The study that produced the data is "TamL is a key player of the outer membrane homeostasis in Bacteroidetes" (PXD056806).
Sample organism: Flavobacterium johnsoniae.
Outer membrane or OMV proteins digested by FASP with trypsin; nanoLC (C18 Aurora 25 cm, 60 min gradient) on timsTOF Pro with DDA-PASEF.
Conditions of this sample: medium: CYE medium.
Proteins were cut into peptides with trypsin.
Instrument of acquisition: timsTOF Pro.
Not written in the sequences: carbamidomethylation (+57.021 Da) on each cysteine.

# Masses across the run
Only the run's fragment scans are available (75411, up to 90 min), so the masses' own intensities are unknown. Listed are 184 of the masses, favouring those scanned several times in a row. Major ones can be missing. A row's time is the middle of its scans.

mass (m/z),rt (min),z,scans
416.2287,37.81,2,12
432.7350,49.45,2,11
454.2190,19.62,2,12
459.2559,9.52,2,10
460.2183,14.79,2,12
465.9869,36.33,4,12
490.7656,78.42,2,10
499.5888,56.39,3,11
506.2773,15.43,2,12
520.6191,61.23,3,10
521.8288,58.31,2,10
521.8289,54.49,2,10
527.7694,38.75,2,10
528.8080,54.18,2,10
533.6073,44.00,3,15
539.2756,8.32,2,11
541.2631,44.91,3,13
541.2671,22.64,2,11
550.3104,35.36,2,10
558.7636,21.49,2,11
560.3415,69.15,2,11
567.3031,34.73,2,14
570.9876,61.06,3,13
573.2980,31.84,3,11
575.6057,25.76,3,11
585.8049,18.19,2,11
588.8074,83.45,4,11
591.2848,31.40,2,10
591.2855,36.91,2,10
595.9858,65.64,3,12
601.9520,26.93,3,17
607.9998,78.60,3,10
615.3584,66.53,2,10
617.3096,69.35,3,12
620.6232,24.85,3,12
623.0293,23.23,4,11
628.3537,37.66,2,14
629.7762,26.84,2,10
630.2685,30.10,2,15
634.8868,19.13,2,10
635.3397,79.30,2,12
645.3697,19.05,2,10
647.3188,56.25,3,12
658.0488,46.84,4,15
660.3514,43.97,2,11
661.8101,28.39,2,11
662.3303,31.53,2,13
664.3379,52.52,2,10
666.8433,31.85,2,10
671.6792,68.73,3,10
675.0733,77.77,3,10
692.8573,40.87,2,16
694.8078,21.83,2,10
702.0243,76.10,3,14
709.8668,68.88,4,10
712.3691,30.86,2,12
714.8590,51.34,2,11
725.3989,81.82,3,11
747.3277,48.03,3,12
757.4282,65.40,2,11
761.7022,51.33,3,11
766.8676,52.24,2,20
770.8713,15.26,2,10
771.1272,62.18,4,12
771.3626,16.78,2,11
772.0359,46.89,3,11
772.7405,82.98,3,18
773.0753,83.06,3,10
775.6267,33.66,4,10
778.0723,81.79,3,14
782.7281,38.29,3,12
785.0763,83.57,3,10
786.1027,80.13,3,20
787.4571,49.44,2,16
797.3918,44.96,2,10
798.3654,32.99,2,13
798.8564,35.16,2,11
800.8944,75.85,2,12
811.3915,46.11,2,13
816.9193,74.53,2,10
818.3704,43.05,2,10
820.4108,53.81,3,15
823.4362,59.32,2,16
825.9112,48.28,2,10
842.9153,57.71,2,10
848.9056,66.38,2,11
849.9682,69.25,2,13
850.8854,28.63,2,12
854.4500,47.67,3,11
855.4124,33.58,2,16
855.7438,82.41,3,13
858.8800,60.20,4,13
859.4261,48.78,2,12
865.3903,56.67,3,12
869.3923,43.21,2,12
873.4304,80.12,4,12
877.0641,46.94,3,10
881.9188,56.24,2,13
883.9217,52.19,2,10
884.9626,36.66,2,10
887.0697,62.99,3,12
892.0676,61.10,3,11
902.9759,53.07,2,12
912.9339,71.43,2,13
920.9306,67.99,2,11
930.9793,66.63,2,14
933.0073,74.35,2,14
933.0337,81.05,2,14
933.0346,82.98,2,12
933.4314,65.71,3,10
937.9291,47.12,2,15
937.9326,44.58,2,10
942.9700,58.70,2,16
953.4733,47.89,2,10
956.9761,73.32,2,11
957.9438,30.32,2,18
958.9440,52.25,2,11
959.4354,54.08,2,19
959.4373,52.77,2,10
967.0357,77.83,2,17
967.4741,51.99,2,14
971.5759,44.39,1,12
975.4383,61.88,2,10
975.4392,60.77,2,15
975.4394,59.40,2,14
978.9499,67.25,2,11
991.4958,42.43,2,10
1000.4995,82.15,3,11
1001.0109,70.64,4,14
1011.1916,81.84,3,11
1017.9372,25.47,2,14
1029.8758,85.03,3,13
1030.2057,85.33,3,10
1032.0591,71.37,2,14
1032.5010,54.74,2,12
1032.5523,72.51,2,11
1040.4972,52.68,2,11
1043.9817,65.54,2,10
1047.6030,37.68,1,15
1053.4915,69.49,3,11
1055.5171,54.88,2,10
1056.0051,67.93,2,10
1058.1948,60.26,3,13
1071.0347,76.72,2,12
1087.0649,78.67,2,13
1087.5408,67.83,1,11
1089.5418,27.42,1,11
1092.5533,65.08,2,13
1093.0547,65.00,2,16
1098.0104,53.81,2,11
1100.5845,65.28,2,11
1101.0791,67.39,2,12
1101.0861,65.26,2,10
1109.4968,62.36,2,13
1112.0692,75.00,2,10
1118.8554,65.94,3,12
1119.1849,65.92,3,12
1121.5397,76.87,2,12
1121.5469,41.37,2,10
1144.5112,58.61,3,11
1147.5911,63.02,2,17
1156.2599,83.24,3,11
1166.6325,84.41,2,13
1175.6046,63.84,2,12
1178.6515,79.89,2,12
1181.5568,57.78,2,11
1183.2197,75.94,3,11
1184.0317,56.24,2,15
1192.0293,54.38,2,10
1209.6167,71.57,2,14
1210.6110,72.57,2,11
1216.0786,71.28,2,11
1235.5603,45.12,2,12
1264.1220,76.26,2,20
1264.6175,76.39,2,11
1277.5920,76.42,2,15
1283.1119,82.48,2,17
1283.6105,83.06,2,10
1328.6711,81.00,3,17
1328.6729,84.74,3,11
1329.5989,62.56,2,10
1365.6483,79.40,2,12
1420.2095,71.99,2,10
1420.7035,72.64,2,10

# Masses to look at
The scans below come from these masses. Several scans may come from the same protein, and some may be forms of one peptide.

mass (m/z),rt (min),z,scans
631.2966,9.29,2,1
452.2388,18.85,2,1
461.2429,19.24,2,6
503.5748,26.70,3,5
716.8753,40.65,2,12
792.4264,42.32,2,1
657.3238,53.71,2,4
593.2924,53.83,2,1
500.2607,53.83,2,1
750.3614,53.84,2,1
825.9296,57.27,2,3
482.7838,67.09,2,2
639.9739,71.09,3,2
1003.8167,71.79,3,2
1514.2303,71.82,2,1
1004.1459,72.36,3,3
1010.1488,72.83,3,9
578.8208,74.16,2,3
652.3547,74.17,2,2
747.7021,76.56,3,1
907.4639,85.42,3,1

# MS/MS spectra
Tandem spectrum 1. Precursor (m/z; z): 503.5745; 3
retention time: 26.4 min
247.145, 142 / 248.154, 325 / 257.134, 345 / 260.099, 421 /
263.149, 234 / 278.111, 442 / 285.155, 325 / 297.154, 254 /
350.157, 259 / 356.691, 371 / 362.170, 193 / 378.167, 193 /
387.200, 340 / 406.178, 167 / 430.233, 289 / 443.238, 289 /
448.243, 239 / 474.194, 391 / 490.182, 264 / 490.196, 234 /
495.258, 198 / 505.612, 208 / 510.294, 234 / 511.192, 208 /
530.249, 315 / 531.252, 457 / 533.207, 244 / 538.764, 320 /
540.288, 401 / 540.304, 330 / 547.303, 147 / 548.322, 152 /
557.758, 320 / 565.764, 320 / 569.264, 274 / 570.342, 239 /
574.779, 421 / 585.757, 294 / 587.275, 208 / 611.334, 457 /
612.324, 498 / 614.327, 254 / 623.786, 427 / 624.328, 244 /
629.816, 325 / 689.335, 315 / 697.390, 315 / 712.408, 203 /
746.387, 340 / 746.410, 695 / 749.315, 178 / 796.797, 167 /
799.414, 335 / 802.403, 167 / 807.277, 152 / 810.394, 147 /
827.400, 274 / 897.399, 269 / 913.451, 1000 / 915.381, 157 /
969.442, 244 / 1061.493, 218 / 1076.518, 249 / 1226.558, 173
What it could be:
1. FVN[Deamidated]AYNSTAVEHR (0.95)
Source protein: TonB-linked outer membrane protein, SusC/RagA family (SAMN05444388_101374, A0A1M5GE35)
Ion assignments: y8 (913.451) | y5 (611.334) | y4 (540.288) | y6++ (356.691) | y7 (799.414) | y9++ (538.764) | y10-NH3++ (565.764) | y9-NH3++ (530.249) | y9 (1076.518) | b9 (969.442) | b3 (362.170) | b2 (247.145)

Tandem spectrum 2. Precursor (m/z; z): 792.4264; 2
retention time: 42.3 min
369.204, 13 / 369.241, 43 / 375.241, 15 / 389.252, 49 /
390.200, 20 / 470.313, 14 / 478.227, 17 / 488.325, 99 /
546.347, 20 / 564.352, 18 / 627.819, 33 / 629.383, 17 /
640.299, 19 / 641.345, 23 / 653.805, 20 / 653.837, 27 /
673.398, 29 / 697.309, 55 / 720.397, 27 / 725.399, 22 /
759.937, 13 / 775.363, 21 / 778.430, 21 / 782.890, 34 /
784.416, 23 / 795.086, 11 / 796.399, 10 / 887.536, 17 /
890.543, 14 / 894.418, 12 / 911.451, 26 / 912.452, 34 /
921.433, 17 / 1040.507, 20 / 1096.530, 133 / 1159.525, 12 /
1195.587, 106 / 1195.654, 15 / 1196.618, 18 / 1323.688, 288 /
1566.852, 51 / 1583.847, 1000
What it could be:
1. FIKVGQTLGYSNEK (0.99)
Source protein: TonB-linked outer membrane protein, SusC/RagA family (SAMN05444388_101374, A0A1M5GE35)
Ion assignments: precursor (1583.847) | y12 (1323.688) | y10 (1096.530) | y11 (1195.587) | b4 (488.325) | y6 (697.309) | b3 (389.252) | b6 (673.398) | y12-NH3++ (653.837) | y8 (911.451) | y3 (390.200) | y5 (640.299) | b8 (887.536) | b4-H2O (470.313) | y8-NH3 (894.418)

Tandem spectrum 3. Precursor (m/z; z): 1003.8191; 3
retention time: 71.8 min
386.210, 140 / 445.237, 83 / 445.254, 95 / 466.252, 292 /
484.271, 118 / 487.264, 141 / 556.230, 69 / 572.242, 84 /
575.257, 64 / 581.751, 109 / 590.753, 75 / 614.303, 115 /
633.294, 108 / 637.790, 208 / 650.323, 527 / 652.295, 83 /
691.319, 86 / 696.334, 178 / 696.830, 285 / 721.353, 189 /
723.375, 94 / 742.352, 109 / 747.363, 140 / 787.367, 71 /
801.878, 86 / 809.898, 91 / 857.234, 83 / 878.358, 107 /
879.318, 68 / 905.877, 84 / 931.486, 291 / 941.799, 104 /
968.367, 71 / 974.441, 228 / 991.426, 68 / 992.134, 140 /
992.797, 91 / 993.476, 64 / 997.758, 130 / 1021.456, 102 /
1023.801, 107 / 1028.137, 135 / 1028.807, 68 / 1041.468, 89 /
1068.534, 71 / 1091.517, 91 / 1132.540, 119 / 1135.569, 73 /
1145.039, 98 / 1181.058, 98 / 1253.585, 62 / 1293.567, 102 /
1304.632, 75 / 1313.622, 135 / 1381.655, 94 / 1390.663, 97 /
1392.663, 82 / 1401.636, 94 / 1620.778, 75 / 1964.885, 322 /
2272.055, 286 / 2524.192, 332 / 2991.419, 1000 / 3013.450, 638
What it could be:
1. DANGHYYGISTIVTQENTNPLAYTQT[Dehydrated]R (0.30)
2. DANGHYYGISTIVTQENTNPLAYT[Dehydrated]QTR (0.10)
Same sequence; the site is what is uncertain.
Source protein: TonB-linked outer membrane protein, SusC/RagA family (SAMN05444388_101374, A0A1M5GE35), if the peptide is right
Ion assignments (top candidate): y5 (650.323) | b18 (1964.885) | y8++ (466.252) | y8 (931.486) | b21-NH3 (2272.055) | b13++ isotope (696.830) | b18-NH3++ (974.441) | b12-H2O++ (637.790) | y6 (721.353) | b13++ (696.334) | y4 (487.264) | y3 (386.210) | b11-NH3++ (581.751) | y5-NH3 (633.294) | b8 (878.358) | b21++ (1145.039) | y14++ (809.898) | b15-H2O++ (801.878) | b15 (1620.778) | b9 (991.426) | b23-NH3++ (1253.585)

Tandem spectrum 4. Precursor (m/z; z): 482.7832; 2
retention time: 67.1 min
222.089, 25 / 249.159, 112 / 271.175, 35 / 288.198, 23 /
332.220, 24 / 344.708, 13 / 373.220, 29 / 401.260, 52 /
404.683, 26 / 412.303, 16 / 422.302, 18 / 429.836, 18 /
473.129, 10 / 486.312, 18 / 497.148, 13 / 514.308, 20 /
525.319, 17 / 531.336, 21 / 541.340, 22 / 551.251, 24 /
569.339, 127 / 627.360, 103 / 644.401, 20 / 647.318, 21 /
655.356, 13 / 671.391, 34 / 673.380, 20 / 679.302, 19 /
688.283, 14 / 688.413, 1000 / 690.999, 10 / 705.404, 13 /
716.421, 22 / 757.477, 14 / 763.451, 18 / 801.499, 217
What it could be:
1. YIFT[Dehydrated]GIIR (0.80)
Source protein: TonB-linked outer membrane protein, SusC/RagA family (SAMN05444388_101374, A0A1M5GE35), if the peptide is right
Ion assignments: y6 (688.413) | y7 (801.499) | a2 (249.159) | y7++ (401.260) | y5++ (271.175) | y6-NH3 (671.391) | y2 (288.198) | y5 (541.340) | y6++ (344.708)

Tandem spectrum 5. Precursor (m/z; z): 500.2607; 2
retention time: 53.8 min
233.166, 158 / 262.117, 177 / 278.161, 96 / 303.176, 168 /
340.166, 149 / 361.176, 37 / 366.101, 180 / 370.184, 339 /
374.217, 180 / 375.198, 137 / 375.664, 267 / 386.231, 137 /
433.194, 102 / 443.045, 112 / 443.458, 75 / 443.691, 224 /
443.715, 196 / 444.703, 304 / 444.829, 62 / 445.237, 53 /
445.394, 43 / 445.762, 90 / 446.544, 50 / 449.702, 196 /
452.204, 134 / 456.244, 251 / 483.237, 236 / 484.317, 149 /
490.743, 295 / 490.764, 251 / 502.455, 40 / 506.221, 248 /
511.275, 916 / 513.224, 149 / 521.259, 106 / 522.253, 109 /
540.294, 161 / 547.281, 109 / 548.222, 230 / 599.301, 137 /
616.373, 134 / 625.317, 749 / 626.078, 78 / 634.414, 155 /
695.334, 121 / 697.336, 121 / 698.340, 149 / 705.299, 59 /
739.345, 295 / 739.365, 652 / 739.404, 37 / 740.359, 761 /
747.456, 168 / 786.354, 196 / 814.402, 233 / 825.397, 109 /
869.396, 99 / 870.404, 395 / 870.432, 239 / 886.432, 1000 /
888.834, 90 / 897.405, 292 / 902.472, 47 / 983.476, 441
What it could be:
1. IFNNHAQR (0.99)
Source protein: TonB-linked outer membrane protein, SusC/RagA family (SAMN05444388_101374, A0A1M5GE35)
Ion assignments: y7 (886.432) | y4 (511.275) | y5 (625.317) | y6 (739.365) | y6++ (370.184) | y7++ (443.715) | y3 (374.217) | y2 (303.176) | a2 (233.166) | b6-H2O++ (340.166) | internal FNNH (513.224) | b3 (375.198) | b6 (697.336) | b7 (825.397) | y7-NH3 (869.396)

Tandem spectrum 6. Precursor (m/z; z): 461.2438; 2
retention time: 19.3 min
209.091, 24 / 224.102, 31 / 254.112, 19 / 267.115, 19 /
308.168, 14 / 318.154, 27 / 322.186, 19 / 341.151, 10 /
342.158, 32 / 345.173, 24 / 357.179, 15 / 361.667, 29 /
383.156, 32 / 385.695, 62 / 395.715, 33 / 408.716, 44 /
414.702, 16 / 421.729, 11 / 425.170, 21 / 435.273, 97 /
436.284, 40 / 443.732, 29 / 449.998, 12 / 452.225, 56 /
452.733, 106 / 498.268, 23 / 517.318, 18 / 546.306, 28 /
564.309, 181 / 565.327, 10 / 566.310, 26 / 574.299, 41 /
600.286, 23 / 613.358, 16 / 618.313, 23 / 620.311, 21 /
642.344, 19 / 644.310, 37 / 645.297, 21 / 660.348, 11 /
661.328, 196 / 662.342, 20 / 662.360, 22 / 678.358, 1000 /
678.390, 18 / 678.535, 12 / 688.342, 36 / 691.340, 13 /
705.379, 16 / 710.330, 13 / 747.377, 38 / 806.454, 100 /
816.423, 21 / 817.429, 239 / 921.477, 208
What it could be:
1. DKNELFR (0.99)
Source protein: TonB-linked outer membrane protein, SusC/RagA family (SAMN05444388_101374, A0A1M5GE35)
Ion assignments: y5 (678.358) | precursor (921.477) | y5-NH3 (661.328) | y4 (564.309) | precursor-NH3++ (452.733) | y6 (806.454) | y3 (435.273) | b6 (747.377) | y4-H2O (546.306) | y2 (322.186) | internal NEL (357.179) | y5-H2O (660.348) | b3-NH3 (341.151)

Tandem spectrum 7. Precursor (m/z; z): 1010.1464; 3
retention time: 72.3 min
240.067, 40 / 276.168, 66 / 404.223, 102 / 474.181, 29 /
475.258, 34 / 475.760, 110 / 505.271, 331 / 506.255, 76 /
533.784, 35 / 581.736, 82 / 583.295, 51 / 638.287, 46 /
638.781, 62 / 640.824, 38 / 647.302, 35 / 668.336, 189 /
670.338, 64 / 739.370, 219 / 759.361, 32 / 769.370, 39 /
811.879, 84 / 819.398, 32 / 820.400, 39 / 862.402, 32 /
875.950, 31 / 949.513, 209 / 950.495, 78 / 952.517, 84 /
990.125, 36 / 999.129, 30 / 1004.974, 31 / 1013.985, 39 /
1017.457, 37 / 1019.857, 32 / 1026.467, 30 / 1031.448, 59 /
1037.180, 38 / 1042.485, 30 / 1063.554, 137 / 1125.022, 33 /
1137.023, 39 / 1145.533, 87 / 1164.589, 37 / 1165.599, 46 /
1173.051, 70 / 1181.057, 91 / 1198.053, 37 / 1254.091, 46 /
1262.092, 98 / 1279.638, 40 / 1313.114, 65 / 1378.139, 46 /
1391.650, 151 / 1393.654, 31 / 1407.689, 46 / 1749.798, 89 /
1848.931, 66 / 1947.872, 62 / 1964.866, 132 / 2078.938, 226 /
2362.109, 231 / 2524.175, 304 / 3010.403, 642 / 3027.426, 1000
What it could be:
1. DANGHYYGISTIVTQEN[Deamidated]TNPLAYTQTR (0.50)
2. DANGHYYGISTIVTQ[Deamidated]ENTNPLAYTQTR (0.15)
3. DAN[Deamidated]GHYYGISTIVTQENTNPLAYTQTR (0.15)
Same sequence; the site is what is uncertain.
Source protein: TonB-linked outer membrane protein, SusC/RagA family (SAMN05444388_101374, A0A1M5GE35), if the peptide is right
Ion assignments (top candidate): y4 (505.271) | b23 (2524.175) | y6 (739.370) | y8 (949.513) | y5 (668.336) | b13 (1391.650) | y9 (1063.554) | y3 (404.223) | b22++ (1181.057) | b16 (1749.798) | b21++ (1145.533) | b11-NH3++ (581.736) | y2 (276.168) | b24++ (1313.114) | b18-H2O (1947.872) | b19-H2O++ (1031.448) | b12-NH3++ (638.287) | y10 isotope (1165.599) | b23-NH3++ (1254.091) | y11 (1279.638) | b21-NH3++ (1137.023) | y10 (1164.589) | y8++ (475.258) | y14++ (819.398) | internal TQEN[Deamidated] (474.181)

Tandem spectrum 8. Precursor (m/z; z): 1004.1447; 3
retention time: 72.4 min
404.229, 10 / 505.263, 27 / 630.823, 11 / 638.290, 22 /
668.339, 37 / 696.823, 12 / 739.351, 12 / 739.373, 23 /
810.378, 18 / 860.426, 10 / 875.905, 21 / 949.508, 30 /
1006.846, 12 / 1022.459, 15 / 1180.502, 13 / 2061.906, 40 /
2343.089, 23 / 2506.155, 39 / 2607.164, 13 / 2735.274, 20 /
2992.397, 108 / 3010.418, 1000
What it could be:
1. DAN[Ammonia-loss]GHYYGISTIVTQENTNPLAYTQTR (0.15)
2. DANGHYYGISTIVTQEN[Ammonia-loss]TNPLAYTQTR (0.10)
3. DANGHYYGISTIVTQENTN[Ammonia-loss]PLAYTQTR (0.10)
Same sequence; the site is what is uncertain.
Source protein: TonB-linked outer membrane protein, SusC/RagA family (SAMN05444388_101374, A0A1M5GE35), if the peptide is right
Ion assignments (top candidate): precursor (3010.418) | b19 (2061.906) | b23 (2506.155) | y5 (668.339) | y8 (949.508) | y4 (505.263) | y6 (739.373) | b22 (2343.089) | b12++ (638.290) | b25 (2735.274) | y14-NH3++ (810.378) | b19-H2O++ (1022.459) | b24 (2607.164) | y11-H2O++ (630.823) | y3 (404.229)

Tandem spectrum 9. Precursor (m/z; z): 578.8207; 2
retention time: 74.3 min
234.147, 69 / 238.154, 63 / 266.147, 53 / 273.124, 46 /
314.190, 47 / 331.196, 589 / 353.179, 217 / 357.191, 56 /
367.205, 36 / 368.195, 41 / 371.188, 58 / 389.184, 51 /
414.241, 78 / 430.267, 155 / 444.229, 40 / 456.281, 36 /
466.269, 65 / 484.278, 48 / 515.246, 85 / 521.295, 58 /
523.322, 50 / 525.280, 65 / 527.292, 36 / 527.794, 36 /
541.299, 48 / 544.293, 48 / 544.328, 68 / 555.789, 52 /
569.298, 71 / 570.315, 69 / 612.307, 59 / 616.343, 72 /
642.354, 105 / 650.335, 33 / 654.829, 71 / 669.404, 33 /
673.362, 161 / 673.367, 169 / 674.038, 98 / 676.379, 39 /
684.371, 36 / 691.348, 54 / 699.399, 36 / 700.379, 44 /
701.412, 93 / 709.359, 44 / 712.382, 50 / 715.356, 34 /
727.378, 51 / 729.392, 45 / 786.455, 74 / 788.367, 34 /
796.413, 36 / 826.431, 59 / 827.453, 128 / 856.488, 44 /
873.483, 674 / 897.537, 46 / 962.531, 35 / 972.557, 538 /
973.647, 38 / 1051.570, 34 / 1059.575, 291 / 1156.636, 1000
What it could be:
1. PSVSLGWVPSK (0.99)
Source protein: TonB-linked outer membrane protein, SusC/RagA family (SAMN05444388_101374, A0A1M5GE35)
Ion assignments: precursor (1156.636) | y8 (873.483) | y3 (331.196) | y9 (972.557) | y10 (1059.575) | b4-H2O (353.179) | y6 (673.367) | y4 (430.267) | y7 (786.455) | y5 (616.343) | y2 (234.147) | precursor-NH3++ (570.315) | b5-H2O (466.269) | b8 (826.431) | b4 (371.188) | y10-H2O++ (521.295) | internal LGW (357.191) | b3-H2O (266.147) | b7 (727.378) | b5 (484.278) | b6 (541.299) | b7-H2O (709.359) | a5 (456.281)

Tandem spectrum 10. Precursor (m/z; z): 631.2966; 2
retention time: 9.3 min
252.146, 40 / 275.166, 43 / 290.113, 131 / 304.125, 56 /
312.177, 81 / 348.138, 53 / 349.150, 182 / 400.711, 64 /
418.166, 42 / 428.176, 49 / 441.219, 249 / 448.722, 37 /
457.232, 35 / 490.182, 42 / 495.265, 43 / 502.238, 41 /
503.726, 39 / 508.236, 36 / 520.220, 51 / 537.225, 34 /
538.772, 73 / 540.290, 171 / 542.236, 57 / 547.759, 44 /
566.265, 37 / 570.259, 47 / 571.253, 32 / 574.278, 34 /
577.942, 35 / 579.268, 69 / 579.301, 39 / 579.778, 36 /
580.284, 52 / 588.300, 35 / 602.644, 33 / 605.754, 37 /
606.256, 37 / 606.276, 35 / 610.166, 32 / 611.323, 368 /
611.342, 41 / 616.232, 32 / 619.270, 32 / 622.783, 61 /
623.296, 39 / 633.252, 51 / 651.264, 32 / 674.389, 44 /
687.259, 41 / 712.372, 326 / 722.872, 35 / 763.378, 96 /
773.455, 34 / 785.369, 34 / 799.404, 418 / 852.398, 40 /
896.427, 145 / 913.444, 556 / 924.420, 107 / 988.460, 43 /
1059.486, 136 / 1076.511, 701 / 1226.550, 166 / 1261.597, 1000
Relative to scan 1, the neutral mass is about 247.12 Da lighter. Shared peaks include scan 1's y4, y5, y7, y8 and y9.
What it could be:
1. NAYNSTAVEHR (0.99)
Source protein: TonB-linked outer membrane protein, SusC/RagA family (SAMN05444388_101374, A0A1M5GE35)
Ion assignments: precursor (1261.597) | y9 (1076.511) | y8 (913.444) | y7 (799.404) | y5 (611.323) | y6 (712.372) | y3 (441.219) | b3 (349.150) | y4 (540.290) | y8-NH3 (896.427) | y9-NH3 (1059.486) | y2 (312.177) | precursor-NH3++ (622.783) | y8++ (457.232) | y10++ (574.278)

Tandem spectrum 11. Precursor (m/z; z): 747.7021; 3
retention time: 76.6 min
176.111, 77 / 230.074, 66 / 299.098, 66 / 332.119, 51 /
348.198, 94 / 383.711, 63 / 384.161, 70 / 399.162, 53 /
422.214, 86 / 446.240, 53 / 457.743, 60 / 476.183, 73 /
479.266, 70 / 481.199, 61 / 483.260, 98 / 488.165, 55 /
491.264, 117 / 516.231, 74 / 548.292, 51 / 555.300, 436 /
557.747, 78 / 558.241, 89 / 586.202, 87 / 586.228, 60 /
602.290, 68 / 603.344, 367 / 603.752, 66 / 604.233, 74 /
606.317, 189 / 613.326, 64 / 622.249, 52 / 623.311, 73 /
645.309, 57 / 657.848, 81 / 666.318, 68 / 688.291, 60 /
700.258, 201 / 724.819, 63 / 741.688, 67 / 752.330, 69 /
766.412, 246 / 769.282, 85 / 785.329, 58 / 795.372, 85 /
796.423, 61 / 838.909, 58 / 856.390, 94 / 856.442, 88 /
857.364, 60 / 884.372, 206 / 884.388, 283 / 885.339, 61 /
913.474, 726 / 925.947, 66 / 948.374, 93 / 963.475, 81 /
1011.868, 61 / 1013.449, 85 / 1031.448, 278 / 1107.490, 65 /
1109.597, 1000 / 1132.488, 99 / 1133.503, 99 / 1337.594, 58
What it could be:
1. LAYYGSDNFTPVFYLNGATK (0.90)
Source protein: TonB-linked outer membrane protein, SusC/RagA family (SAMN05444388_101374, A0A1M5GE35)
Ion assignments: y10 (1109.597) | y8 (913.474) | y10++ (555.300) | y6 (603.344) | b9 (1031.448) | y7 (766.412) | b8 (884.372) | b10 (1132.488) | b3 (348.198) | b9-H2O (1013.449) | b7-H2O (752.330) | precursor-H2O+++ (741.688) | internal DN (230.074) | y7++ (383.711)

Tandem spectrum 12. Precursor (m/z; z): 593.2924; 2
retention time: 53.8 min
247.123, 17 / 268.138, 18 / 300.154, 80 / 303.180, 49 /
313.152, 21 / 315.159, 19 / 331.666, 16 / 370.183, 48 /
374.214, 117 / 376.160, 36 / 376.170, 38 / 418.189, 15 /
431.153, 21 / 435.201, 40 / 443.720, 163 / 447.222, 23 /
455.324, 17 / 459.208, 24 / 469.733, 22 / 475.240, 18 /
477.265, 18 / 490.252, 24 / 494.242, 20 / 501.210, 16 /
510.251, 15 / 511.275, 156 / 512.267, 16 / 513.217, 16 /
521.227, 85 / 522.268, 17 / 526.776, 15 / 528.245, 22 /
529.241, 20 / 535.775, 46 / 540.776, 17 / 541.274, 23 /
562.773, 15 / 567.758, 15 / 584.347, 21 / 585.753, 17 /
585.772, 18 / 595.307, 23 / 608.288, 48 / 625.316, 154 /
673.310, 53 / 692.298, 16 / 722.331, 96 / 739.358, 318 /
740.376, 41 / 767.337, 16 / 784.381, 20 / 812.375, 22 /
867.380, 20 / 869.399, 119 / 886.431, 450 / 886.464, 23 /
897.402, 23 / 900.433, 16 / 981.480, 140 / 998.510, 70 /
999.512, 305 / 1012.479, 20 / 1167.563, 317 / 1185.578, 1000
Against scan 5, this peptide measures about 186.06 Da heavier. Recurring here: that scan's y2, y3, y4, y5, y6, y6++, y7 and y7++.
What it could be:
1. DAIFNNHAQR (0.99)
Source protein: TonB-linked outer membrane protein, SusC/RagA family (SAMN05444388_101374, A0A1M5GE35)
Ion assignments: precursor (1185.578) | y7 (886.431) | y6 (739.358) | y8 (999.512) | y7++ (443.720) | y4 (511.275) | y5 (625.316) | y7-NH3 (869.399) | y3 (374.214) | y6-NH3 (722.331) | b3 (300.154) | y2 (303.180) | y5-NH3 (608.288) | y6++ (370.183) | y9++ (535.775) | y7-NH3++ (435.201) | internal FNN (376.160) | b4 (447.222) | b7 (812.375) | y4-NH3 (494.242) | internal FNNH (513.217)

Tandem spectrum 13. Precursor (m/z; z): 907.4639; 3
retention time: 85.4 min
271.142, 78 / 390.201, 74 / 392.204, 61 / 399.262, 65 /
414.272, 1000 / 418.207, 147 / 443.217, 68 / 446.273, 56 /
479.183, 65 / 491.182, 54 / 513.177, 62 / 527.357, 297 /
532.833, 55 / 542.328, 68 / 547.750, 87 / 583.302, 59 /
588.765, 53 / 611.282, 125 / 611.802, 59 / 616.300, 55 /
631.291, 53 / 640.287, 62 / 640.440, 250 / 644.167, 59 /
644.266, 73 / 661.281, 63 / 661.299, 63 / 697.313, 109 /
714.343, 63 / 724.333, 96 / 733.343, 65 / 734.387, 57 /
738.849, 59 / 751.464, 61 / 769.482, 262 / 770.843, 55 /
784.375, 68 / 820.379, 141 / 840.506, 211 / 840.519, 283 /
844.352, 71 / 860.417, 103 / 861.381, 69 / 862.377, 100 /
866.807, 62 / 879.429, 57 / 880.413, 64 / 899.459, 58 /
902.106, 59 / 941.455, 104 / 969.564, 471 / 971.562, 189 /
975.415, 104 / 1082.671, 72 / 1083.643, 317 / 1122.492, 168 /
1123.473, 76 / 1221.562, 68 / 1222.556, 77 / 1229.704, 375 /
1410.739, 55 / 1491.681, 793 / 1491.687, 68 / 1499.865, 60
What it could be:
1. LGNNDFAENFVGNVFIEAELLPGLK (0.99)
Source protein: TonB-linked outer membrane protein, SusC/RagA family (SAMN05444388_101374, A0A1M5GE35)
Ion assignments: y4 (414.272) | y9 (969.564) | y11 (1229.704) | y5 (527.357) | y8 (840.519) | y7 (769.482) | y6 (640.440) | b10 (1122.492) | internal NFVG (418.207) | b9 (975.415) | internal VGN (271.142) | b11 isotope (1222.556) | internal FIE (390.201) | b6-NH3 (644.266) | b8-NH3 (844.352) | b8 (861.381) | b11 (1221.562) | b14 (1491.687) | internal IEAE (443.217) | b6 (661.299) | y7-H2O (751.464) | y14 (1499.865)

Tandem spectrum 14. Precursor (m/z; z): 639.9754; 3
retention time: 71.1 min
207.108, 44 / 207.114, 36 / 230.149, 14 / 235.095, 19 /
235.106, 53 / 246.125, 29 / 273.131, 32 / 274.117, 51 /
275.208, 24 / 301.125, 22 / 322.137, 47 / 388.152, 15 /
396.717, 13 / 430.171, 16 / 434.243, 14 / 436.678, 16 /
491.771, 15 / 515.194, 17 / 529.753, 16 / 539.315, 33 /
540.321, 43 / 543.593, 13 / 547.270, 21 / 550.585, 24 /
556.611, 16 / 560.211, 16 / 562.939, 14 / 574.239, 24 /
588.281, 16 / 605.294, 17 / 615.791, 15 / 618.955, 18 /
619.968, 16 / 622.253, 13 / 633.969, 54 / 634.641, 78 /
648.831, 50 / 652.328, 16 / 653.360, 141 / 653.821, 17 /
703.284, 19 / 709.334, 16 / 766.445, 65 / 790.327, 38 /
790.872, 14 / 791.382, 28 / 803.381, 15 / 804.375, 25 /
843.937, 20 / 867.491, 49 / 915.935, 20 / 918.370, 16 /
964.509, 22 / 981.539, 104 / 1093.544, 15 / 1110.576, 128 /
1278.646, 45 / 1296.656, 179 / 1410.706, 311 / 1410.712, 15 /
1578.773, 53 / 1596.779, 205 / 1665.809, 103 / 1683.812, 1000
What it could be:
1. SFSWNWENTLNYTKK (0.99)
Source protein: TonB-linked outer membrane protein, SusC/RagA family (SAMN05444388_101374, A0A1M5GE35)
Ion assignments: y13 (1683.812) | y11 (1410.706) | y12 (1596.779) | y10 (1296.656) | y5 (653.360) | y9 (1110.576) | y8 (981.539) | y13-H2O (1665.809) | y6 (766.445) | precursor-H2O+++ (633.969) | y12-H2O (1578.773) | b2 (235.106) | internal SW (274.117) | y10++ (648.831) | y7 (867.491) | b3 (322.137) | y10-H2O (1278.646) | b6-H2O (790.327) | a2 (207.114) | y4 (539.315) | internal SW-CO (246.125) | y2 (275.208) | internal SWNW (574.239) | y8-NH3 (964.509) | y9-NH3++ (547.270) | y14++ (915.935) | internal NWE (430.171) | y9-NH3 (1093.544) | y7++ (434.243) | internal TK (230.149) | b5 (622.253)

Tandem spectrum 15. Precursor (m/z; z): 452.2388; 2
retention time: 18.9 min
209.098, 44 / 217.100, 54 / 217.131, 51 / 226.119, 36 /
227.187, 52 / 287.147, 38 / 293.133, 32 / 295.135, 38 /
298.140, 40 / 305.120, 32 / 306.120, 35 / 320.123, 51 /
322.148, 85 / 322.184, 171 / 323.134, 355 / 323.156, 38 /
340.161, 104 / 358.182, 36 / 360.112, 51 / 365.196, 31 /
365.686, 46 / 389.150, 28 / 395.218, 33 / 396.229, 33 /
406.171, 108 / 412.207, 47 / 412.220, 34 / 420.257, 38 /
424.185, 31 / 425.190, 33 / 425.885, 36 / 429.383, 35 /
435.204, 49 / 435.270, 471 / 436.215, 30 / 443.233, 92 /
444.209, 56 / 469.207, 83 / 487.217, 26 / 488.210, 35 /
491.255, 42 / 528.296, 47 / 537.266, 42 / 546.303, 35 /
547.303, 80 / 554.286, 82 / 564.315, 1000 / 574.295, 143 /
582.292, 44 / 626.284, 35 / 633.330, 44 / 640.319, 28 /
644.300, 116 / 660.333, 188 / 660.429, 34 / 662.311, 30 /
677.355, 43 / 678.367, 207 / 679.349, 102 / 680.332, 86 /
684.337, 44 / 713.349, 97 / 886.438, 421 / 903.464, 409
Against scan 6, this peptide measures about 18.01 Da lighter. Recurring here: that scan's y2, y3, y4 and y5.
What it could be:
1. D[Dehydrated]KNELFR (0.85)
Source protein: TonB-linked outer membrane protein, SusC/RagA family (SAMN05444388_101374, A0A1M5GE35)
Ion assignments: y4 (564.315) | y3 (435.270) | precursor (903.464) | b3-NH3 (323.134) | y5 (678.367) | y2 (322.184) | b3 (340.161) | precursor-H2O++ (443.233) | b3-H2O (322.148) | b4 (469.207) | b5 (582.292) | b2 (226.119) | y4-H2O (546.303) | y6-NH3++ (395.218)

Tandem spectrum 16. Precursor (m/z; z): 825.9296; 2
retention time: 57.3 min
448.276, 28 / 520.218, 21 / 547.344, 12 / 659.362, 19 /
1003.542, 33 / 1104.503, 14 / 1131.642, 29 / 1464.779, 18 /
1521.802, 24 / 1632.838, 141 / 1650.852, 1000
What it could be:
1. EGFWKENNVVTSLK (0.90)
Source protein: TonB-linked outer membrane protein, SusC/RagA family (SAMN05444388_101374, A0A1M5GE35)
Ion assignments: precursor (1650.852) | y9 (1003.542) | y10 (1131.642) | y4 (448.276) | y13 (1521.802) | b4 (520.218) | y11++ (659.362) | y12 (1464.779) | b9 (1104.503) | y5 (547.344)

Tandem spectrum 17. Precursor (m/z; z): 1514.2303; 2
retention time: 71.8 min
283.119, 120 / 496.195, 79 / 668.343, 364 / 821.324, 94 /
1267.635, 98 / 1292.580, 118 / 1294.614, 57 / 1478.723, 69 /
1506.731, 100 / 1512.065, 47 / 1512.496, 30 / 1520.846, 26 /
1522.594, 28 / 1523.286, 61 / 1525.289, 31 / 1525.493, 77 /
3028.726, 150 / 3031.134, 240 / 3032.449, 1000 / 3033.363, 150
What it could be:
1. DANGHYYGISTIVTQENTNPLAYTQTR (0.60)
Source protein: TonB-linked outer membrane protein, SusC/RagA family (SAMN05444388_101374, A0A1M5GE35), if the peptide is right
Ion assignments: y5 (668.343) | b12 (1292.580) | b7 (821.324)

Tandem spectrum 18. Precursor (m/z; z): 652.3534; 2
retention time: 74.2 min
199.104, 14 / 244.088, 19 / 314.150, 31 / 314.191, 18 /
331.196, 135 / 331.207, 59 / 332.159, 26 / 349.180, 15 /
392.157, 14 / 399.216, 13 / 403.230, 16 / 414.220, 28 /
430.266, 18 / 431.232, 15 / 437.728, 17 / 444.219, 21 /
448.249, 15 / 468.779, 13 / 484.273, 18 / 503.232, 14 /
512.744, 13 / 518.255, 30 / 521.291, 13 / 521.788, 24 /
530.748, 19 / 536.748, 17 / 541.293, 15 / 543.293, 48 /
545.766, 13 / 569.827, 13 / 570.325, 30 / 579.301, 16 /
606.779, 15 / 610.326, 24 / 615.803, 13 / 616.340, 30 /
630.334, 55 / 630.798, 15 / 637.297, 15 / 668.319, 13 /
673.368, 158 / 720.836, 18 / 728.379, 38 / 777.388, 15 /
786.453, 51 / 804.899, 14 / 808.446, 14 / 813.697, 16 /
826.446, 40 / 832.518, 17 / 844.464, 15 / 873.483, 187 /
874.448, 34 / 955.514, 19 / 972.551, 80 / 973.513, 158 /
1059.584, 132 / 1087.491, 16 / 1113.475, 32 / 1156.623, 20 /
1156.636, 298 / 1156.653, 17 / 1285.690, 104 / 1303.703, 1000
Relative to scan 9, this peptide measures about 147.07 Da heavier. Shared peaks include that scan's y3, y4, y5, y6, y7, y8, y9 and y10. Moved by the same mass: that scan's b4 to 518.255 (b5 here), b7 to 874.448 (b8 here), b8 to 973.513 (b9 here).
What it could be:
1. FPSVSLGWVPSK (0.99)
Source protein: TonB-linked outer membrane protein, SusC/RagA family (SAMN05444388_101374, A0A1M5GE35)
Ion assignments: precursor (1303.703) | y11 (1156.636) | y8 (873.483) | y6 (673.368) | b9 (973.513) | y3 (331.196) | y10 (1059.584) | y9 (972.551) | y7 (786.453) | b8 (874.448) | b3-H2O (314.150) | y5 (616.340) | b5 (518.255) | b3 (332.159) | y10-NH3++ (521.788) | b9-H2O (955.514) | internal PSVSL (484.273) | y4 (430.266) | b4 (431.232) | y10-H2O++ (521.291)

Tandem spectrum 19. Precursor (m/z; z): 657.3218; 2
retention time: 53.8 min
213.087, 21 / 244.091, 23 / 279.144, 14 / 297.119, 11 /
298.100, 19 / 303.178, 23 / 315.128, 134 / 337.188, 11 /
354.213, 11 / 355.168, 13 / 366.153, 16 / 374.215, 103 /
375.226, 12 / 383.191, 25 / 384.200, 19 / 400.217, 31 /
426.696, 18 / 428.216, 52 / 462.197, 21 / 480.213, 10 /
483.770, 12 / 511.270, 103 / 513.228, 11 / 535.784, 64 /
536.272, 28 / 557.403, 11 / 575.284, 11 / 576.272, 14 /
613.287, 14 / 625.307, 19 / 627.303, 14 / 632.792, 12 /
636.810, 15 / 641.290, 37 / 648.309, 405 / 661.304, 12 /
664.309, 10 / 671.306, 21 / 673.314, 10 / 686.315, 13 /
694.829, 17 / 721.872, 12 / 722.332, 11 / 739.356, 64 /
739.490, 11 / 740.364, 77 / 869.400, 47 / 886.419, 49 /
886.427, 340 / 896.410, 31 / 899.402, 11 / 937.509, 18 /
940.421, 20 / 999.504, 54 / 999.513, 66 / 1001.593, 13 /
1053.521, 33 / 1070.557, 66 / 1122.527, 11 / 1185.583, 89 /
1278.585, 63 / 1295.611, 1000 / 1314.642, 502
Compared with scan 12, this peptide measures about 128.06 Da heavier. The peaks in common include that scan's y2, y3, y4, y5, y6, y7, y8 and y9++. Shifted by that mass: that scan's b3 to 428.216 (b4 here), b4 to 575.284 (b5 here), b7 to 940.421 (b8 here).
What it could be:
1. QDAIFNNHAQR (0.99)
Source protein: TonB-linked outer membrane protein, SusC/RagA family (SAMN05444388_101374, A0A1M5GE35)
Ion assignments: precursor-H2O++ (648.309) | y7 (886.427) | b3 (315.128) | y3 (374.215) | y4 (511.270) | y10 (1185.583) | y8 (999.513) | y9 (1070.557) | y6 (739.356) | y9++ (535.784) | b4 (428.216) | y7-NH3 (869.400) | y9-NH3 (1053.521) | a4 (400.217) | y2 (303.178) | b2 (244.091) | b6-H2O (671.306) | b8-NH3++ (462.197) | b8 (940.421) | b3-NH3 (298.100) | y5 (625.307) | internal NNH (366.153) | b3-H2O (297.119) | b5 (575.284) | y6-NH3 (722.332)

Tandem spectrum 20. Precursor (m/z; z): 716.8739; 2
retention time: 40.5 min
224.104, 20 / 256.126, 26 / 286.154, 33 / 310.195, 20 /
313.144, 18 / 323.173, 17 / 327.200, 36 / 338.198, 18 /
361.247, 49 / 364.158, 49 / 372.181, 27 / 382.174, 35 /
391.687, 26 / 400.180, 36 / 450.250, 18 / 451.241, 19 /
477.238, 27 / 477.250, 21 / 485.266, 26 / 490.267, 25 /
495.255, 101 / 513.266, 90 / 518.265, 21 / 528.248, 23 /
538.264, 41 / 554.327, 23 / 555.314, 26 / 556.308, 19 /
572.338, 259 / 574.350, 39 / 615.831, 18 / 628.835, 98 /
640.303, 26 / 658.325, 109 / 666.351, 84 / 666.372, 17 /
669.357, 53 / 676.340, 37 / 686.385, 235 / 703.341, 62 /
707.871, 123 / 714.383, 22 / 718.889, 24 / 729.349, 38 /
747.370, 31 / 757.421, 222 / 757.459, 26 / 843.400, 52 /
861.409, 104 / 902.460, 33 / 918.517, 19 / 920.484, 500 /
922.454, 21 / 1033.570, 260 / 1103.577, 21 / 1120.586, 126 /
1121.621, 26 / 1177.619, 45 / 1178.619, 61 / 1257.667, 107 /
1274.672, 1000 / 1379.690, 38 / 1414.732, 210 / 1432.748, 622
What it could be:
1. TGPGSIYANPNTLK (0.99)
Source protein: TonB-linked outer membrane protein, SusC/RagA family (SAMN05444388_101374, A0A1M5GE35)
Ion assignments: y12 (1274.672) | precursor (1432.748) | y8 (920.484) | y9 (1033.570) | y5 (572.338) | y6 (686.385) | y7 (757.421) | y10 (1120.586) | precursor-H2O++ (707.871) | b7-H2O (658.325) | y12-NH3 (1257.667) | b9 (861.409) | b6-H2O (495.255) | y12-H2O++ (628.835) | b6 (513.266) | y13++ (666.351) | y11 isotope (1178.619) | y6-NH3 (669.357) | b9-H2O (843.400) | y3 (361.247) | y11 (1177.619) | b8-H2O (729.349) | b7 (676.340) | b5 (400.180) | b5-H2O (382.174) | y8-H2O (902.460) | b8 (747.370) | b3 (256.126) | y5-NH3 (555.314) | y5-H2O (554.327) | y10-NH3 (1103.577)

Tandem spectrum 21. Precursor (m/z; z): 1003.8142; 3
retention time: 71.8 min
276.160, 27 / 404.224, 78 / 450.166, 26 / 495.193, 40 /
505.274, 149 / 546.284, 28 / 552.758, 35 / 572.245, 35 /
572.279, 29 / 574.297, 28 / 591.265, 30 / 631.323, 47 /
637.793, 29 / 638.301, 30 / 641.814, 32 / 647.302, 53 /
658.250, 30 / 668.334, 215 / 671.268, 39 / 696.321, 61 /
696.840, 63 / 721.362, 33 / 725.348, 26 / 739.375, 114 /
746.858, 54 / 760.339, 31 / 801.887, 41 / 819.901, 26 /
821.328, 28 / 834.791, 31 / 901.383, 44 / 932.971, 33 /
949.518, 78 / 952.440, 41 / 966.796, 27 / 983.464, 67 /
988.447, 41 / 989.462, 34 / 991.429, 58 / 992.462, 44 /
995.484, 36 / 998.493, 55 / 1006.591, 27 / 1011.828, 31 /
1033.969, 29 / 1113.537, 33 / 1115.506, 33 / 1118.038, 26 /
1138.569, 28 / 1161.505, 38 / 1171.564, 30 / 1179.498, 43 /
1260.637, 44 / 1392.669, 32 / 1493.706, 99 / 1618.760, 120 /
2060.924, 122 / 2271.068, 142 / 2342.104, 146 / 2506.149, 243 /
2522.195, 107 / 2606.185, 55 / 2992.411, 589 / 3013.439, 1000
What it could be:
1. DANGHYYGISTIVTQENT[Dehydrated]NPLAYTQTR (0.35)
Source protein: TonB-linked outer membrane protein, SusC/RagA family (SAMN05444388_101374, A0A1M5GE35), if the peptide is right
Ion assignments: y5 (668.334) | y4 (505.274) | b22 (2342.104) | b21 (2271.068) | b19 (2060.924) | y14 (1618.760) | y6 (739.375) | y3 (404.224) | y8 (949.518) | b13++ (696.321) | b9 (991.429) | b24 (2606.185) | b14++ (746.858) | y11 (1260.637) | b11 (1179.498) | b15-H2O++ (801.887) | b5 (495.193) | b11-H2O (1161.505) | y6-H2O (721.362) | b22++ (1171.564) | b6 (658.250) | b12-H2O++ (637.793) | b7 (821.328)

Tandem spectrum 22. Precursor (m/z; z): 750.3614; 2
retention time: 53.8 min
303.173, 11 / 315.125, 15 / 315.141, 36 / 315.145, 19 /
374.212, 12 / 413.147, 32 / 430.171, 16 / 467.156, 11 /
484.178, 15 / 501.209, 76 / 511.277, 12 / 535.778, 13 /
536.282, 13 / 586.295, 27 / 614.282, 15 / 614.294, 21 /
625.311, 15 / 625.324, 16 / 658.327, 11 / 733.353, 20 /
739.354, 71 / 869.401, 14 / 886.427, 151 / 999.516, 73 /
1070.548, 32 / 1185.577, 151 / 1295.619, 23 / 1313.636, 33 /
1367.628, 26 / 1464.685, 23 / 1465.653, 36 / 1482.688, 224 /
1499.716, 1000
Compared with scan 19, this peptide measures about 186.08 Da heavier. Recurring here: scan 19's y4, y5, y6, y7, y8, y9, y9++ and y10. Moved by the same mass: that scan's b2 to 430.171 (b3 here), b3 to 501.209 (b4 here), b4 to 614.294 (b5 here).
What it could be:
1. WQDAIFNNHAQR (0.99)
Source protein: TonB-linked outer membrane protein, SusC/RagA family (SAMN05444388_101374, A0A1M5GE35)
Ion assignments: precursor (1499.716) | y7 (886.427) | y10 (1185.577) | b4 (501.209) | y8 (999.516) | y6 (739.354) | y11 (1313.636) | y9 (1070.548) | b3-NH3 (413.147) | a5 (586.295) | y11-H2O (1295.619) | b5 (614.294) | b2 (315.145) | b3 (430.171) | b4-NH3 (484.178) | y5 (625.311) | y7-NH3 (869.401) | y9++ isotope (536.282) | y9++ (535.778) | y4 (511.277) | y3 (374.212) | y2 (303.173)

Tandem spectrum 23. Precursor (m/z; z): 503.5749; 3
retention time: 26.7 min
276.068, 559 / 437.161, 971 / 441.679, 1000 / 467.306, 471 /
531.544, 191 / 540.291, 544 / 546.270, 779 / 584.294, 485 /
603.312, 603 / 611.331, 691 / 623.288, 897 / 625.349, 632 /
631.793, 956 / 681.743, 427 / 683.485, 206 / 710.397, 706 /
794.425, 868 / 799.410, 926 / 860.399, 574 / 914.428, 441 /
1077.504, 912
The same precursor as scan 1 and at about the same time. A modification may sit on another residue here, which would move the fragments between the two sites. Shared peaks include scan 1's y4, y5 and y7.
What it could be:
1. FVNAYN[Deamidated]STAVEHR (0.95)
Source protein: TonB-linked outer membrane protein, SusC/RagA family (SAMN05444388_101374, A0A1M5GE35)
Ion assignments: y11++ (631.793) | y7 (799.410) | y9 (1077.504) | y11-NH3++ (623.288) | y5 (611.331) | y4 (540.291) | y8 (914.428)

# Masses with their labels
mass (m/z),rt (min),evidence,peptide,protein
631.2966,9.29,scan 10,NAYNSTAVEHR,"TonB-linked outer membrane protein, SusC/RagA family (A0A1M5GE35)"
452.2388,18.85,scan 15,D[Dehydrated]KNELFR,"TonB-linked outer membrane protein, SusC/RagA family (A0A1M5GE35)"
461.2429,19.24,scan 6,DKNELFR,"TonB-linked outer membrane protein, SusC/RagA family (A0A1M5GE35)"
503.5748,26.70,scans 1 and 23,FVNAYN[Deamidated]STAVEHR,"TonB-linked outer membrane protein, SusC/RagA family (A0A1M5GE35)"
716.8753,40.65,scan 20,TGPGSIYANPNTLK,"TonB-linked outer membrane protein, SusC/RagA family (A0A1M5GE35)"
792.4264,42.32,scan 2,FIKVGQTLGYSNEK,"TonB-linked outer membrane protein, SusC/RagA family (A0A1M5GE35)"
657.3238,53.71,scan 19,QDAIFNNHAQR,"TonB-linked outer membrane protein, SusC/RagA family (A0A1M5GE35)"
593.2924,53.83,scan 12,DAIFNNHAQR,"TonB-linked outer membrane protein, SusC/RagA family (A0A1M5GE35)"
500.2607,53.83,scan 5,IFNNHAQR,"TonB-linked outer membrane protein, SusC/RagA family (A0A1M5GE35)"
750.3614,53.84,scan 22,WQDAIFNNHAQR,"TonB-linked outer membrane protein, SusC/RagA family (A0A1M5GE35)"
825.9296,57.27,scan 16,EGFWKENNVVTSLK,"TonB-linked outer membrane protein, SusC/RagA family (A0A1M5GE35)"
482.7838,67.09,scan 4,YIFT[Dehydrated]GIIR (uncertain),"TonB-linked outer membrane protein, SusC/RagA family (A0A1M5GE35), if the peptide is right"
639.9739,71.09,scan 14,SFSWNWENTLNYTKK,"TonB-linked outer membrane protein, SusC/RagA family (A0A1M5GE35)"
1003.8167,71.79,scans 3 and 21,DANGHYYGISTIVTQENT[Dehydrated]NPLAYTQTR (only a guess),"TonB-linked outer membrane protein, SusC/RagA family (A0A1M5GE35), if the peptide is right"
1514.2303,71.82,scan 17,DANGHYYGISTIVTQENTNPLAYTQTR (uncertain),"TonB-linked outer membrane protein, SusC/RagA family (A0A1M5GE35), if the peptide is right"
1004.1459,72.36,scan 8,DAN[Ammonia-loss]GHYYGISTIVTQENTNPLAYTQTR (only a guess),"TonB-linked outer membrane protein, SusC/RagA family (A0A1M5GE35), if the peptide is right"
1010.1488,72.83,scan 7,DANGHYYGISTIVTQEN[Deamidated]TNPLAYTQTR (uncertain),"TonB-linked outer membrane protein, SusC/RagA family (A0A1M5GE35), if the peptide is right"
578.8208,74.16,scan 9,PSVSLGWVPSK,"TonB-linked outer membrane protein, SusC/RagA family (A0A1M5GE35)"
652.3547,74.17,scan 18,FPSVSLGWVPSK,"TonB-linked outer membrane protein, SusC/RagA family (A0A1M5GE35)"
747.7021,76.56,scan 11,LAYYGSDNFTPVFYLNGATK,"TonB-linked outer membrane protein, SusC/RagA family (A0A1M5GE35)"
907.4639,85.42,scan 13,LGNNDFAENFVGNVFIEAELLPGLK,"TonB-linked outer membrane protein, SusC/RagA family (A0A1M5GE35)"

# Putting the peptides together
- Scans 1, 2, 5, 6, 9, 10, 11, 12, 13, 14, 15, 16, 18, 19, 20, 22 and 23: 15 peptides of TonB-linked outer membrane protein, SusC/RagA family (SAMN05444388_101374, A0A1M5GE35). These scans cover residues 295-306, 358-371, 406-419, 447-471, 480-499, 501-507, 512-526, 576-588 and 627-652 of its 1049 residues. Scans 3, 4, 7, 8, 17 and 21 may belong here too.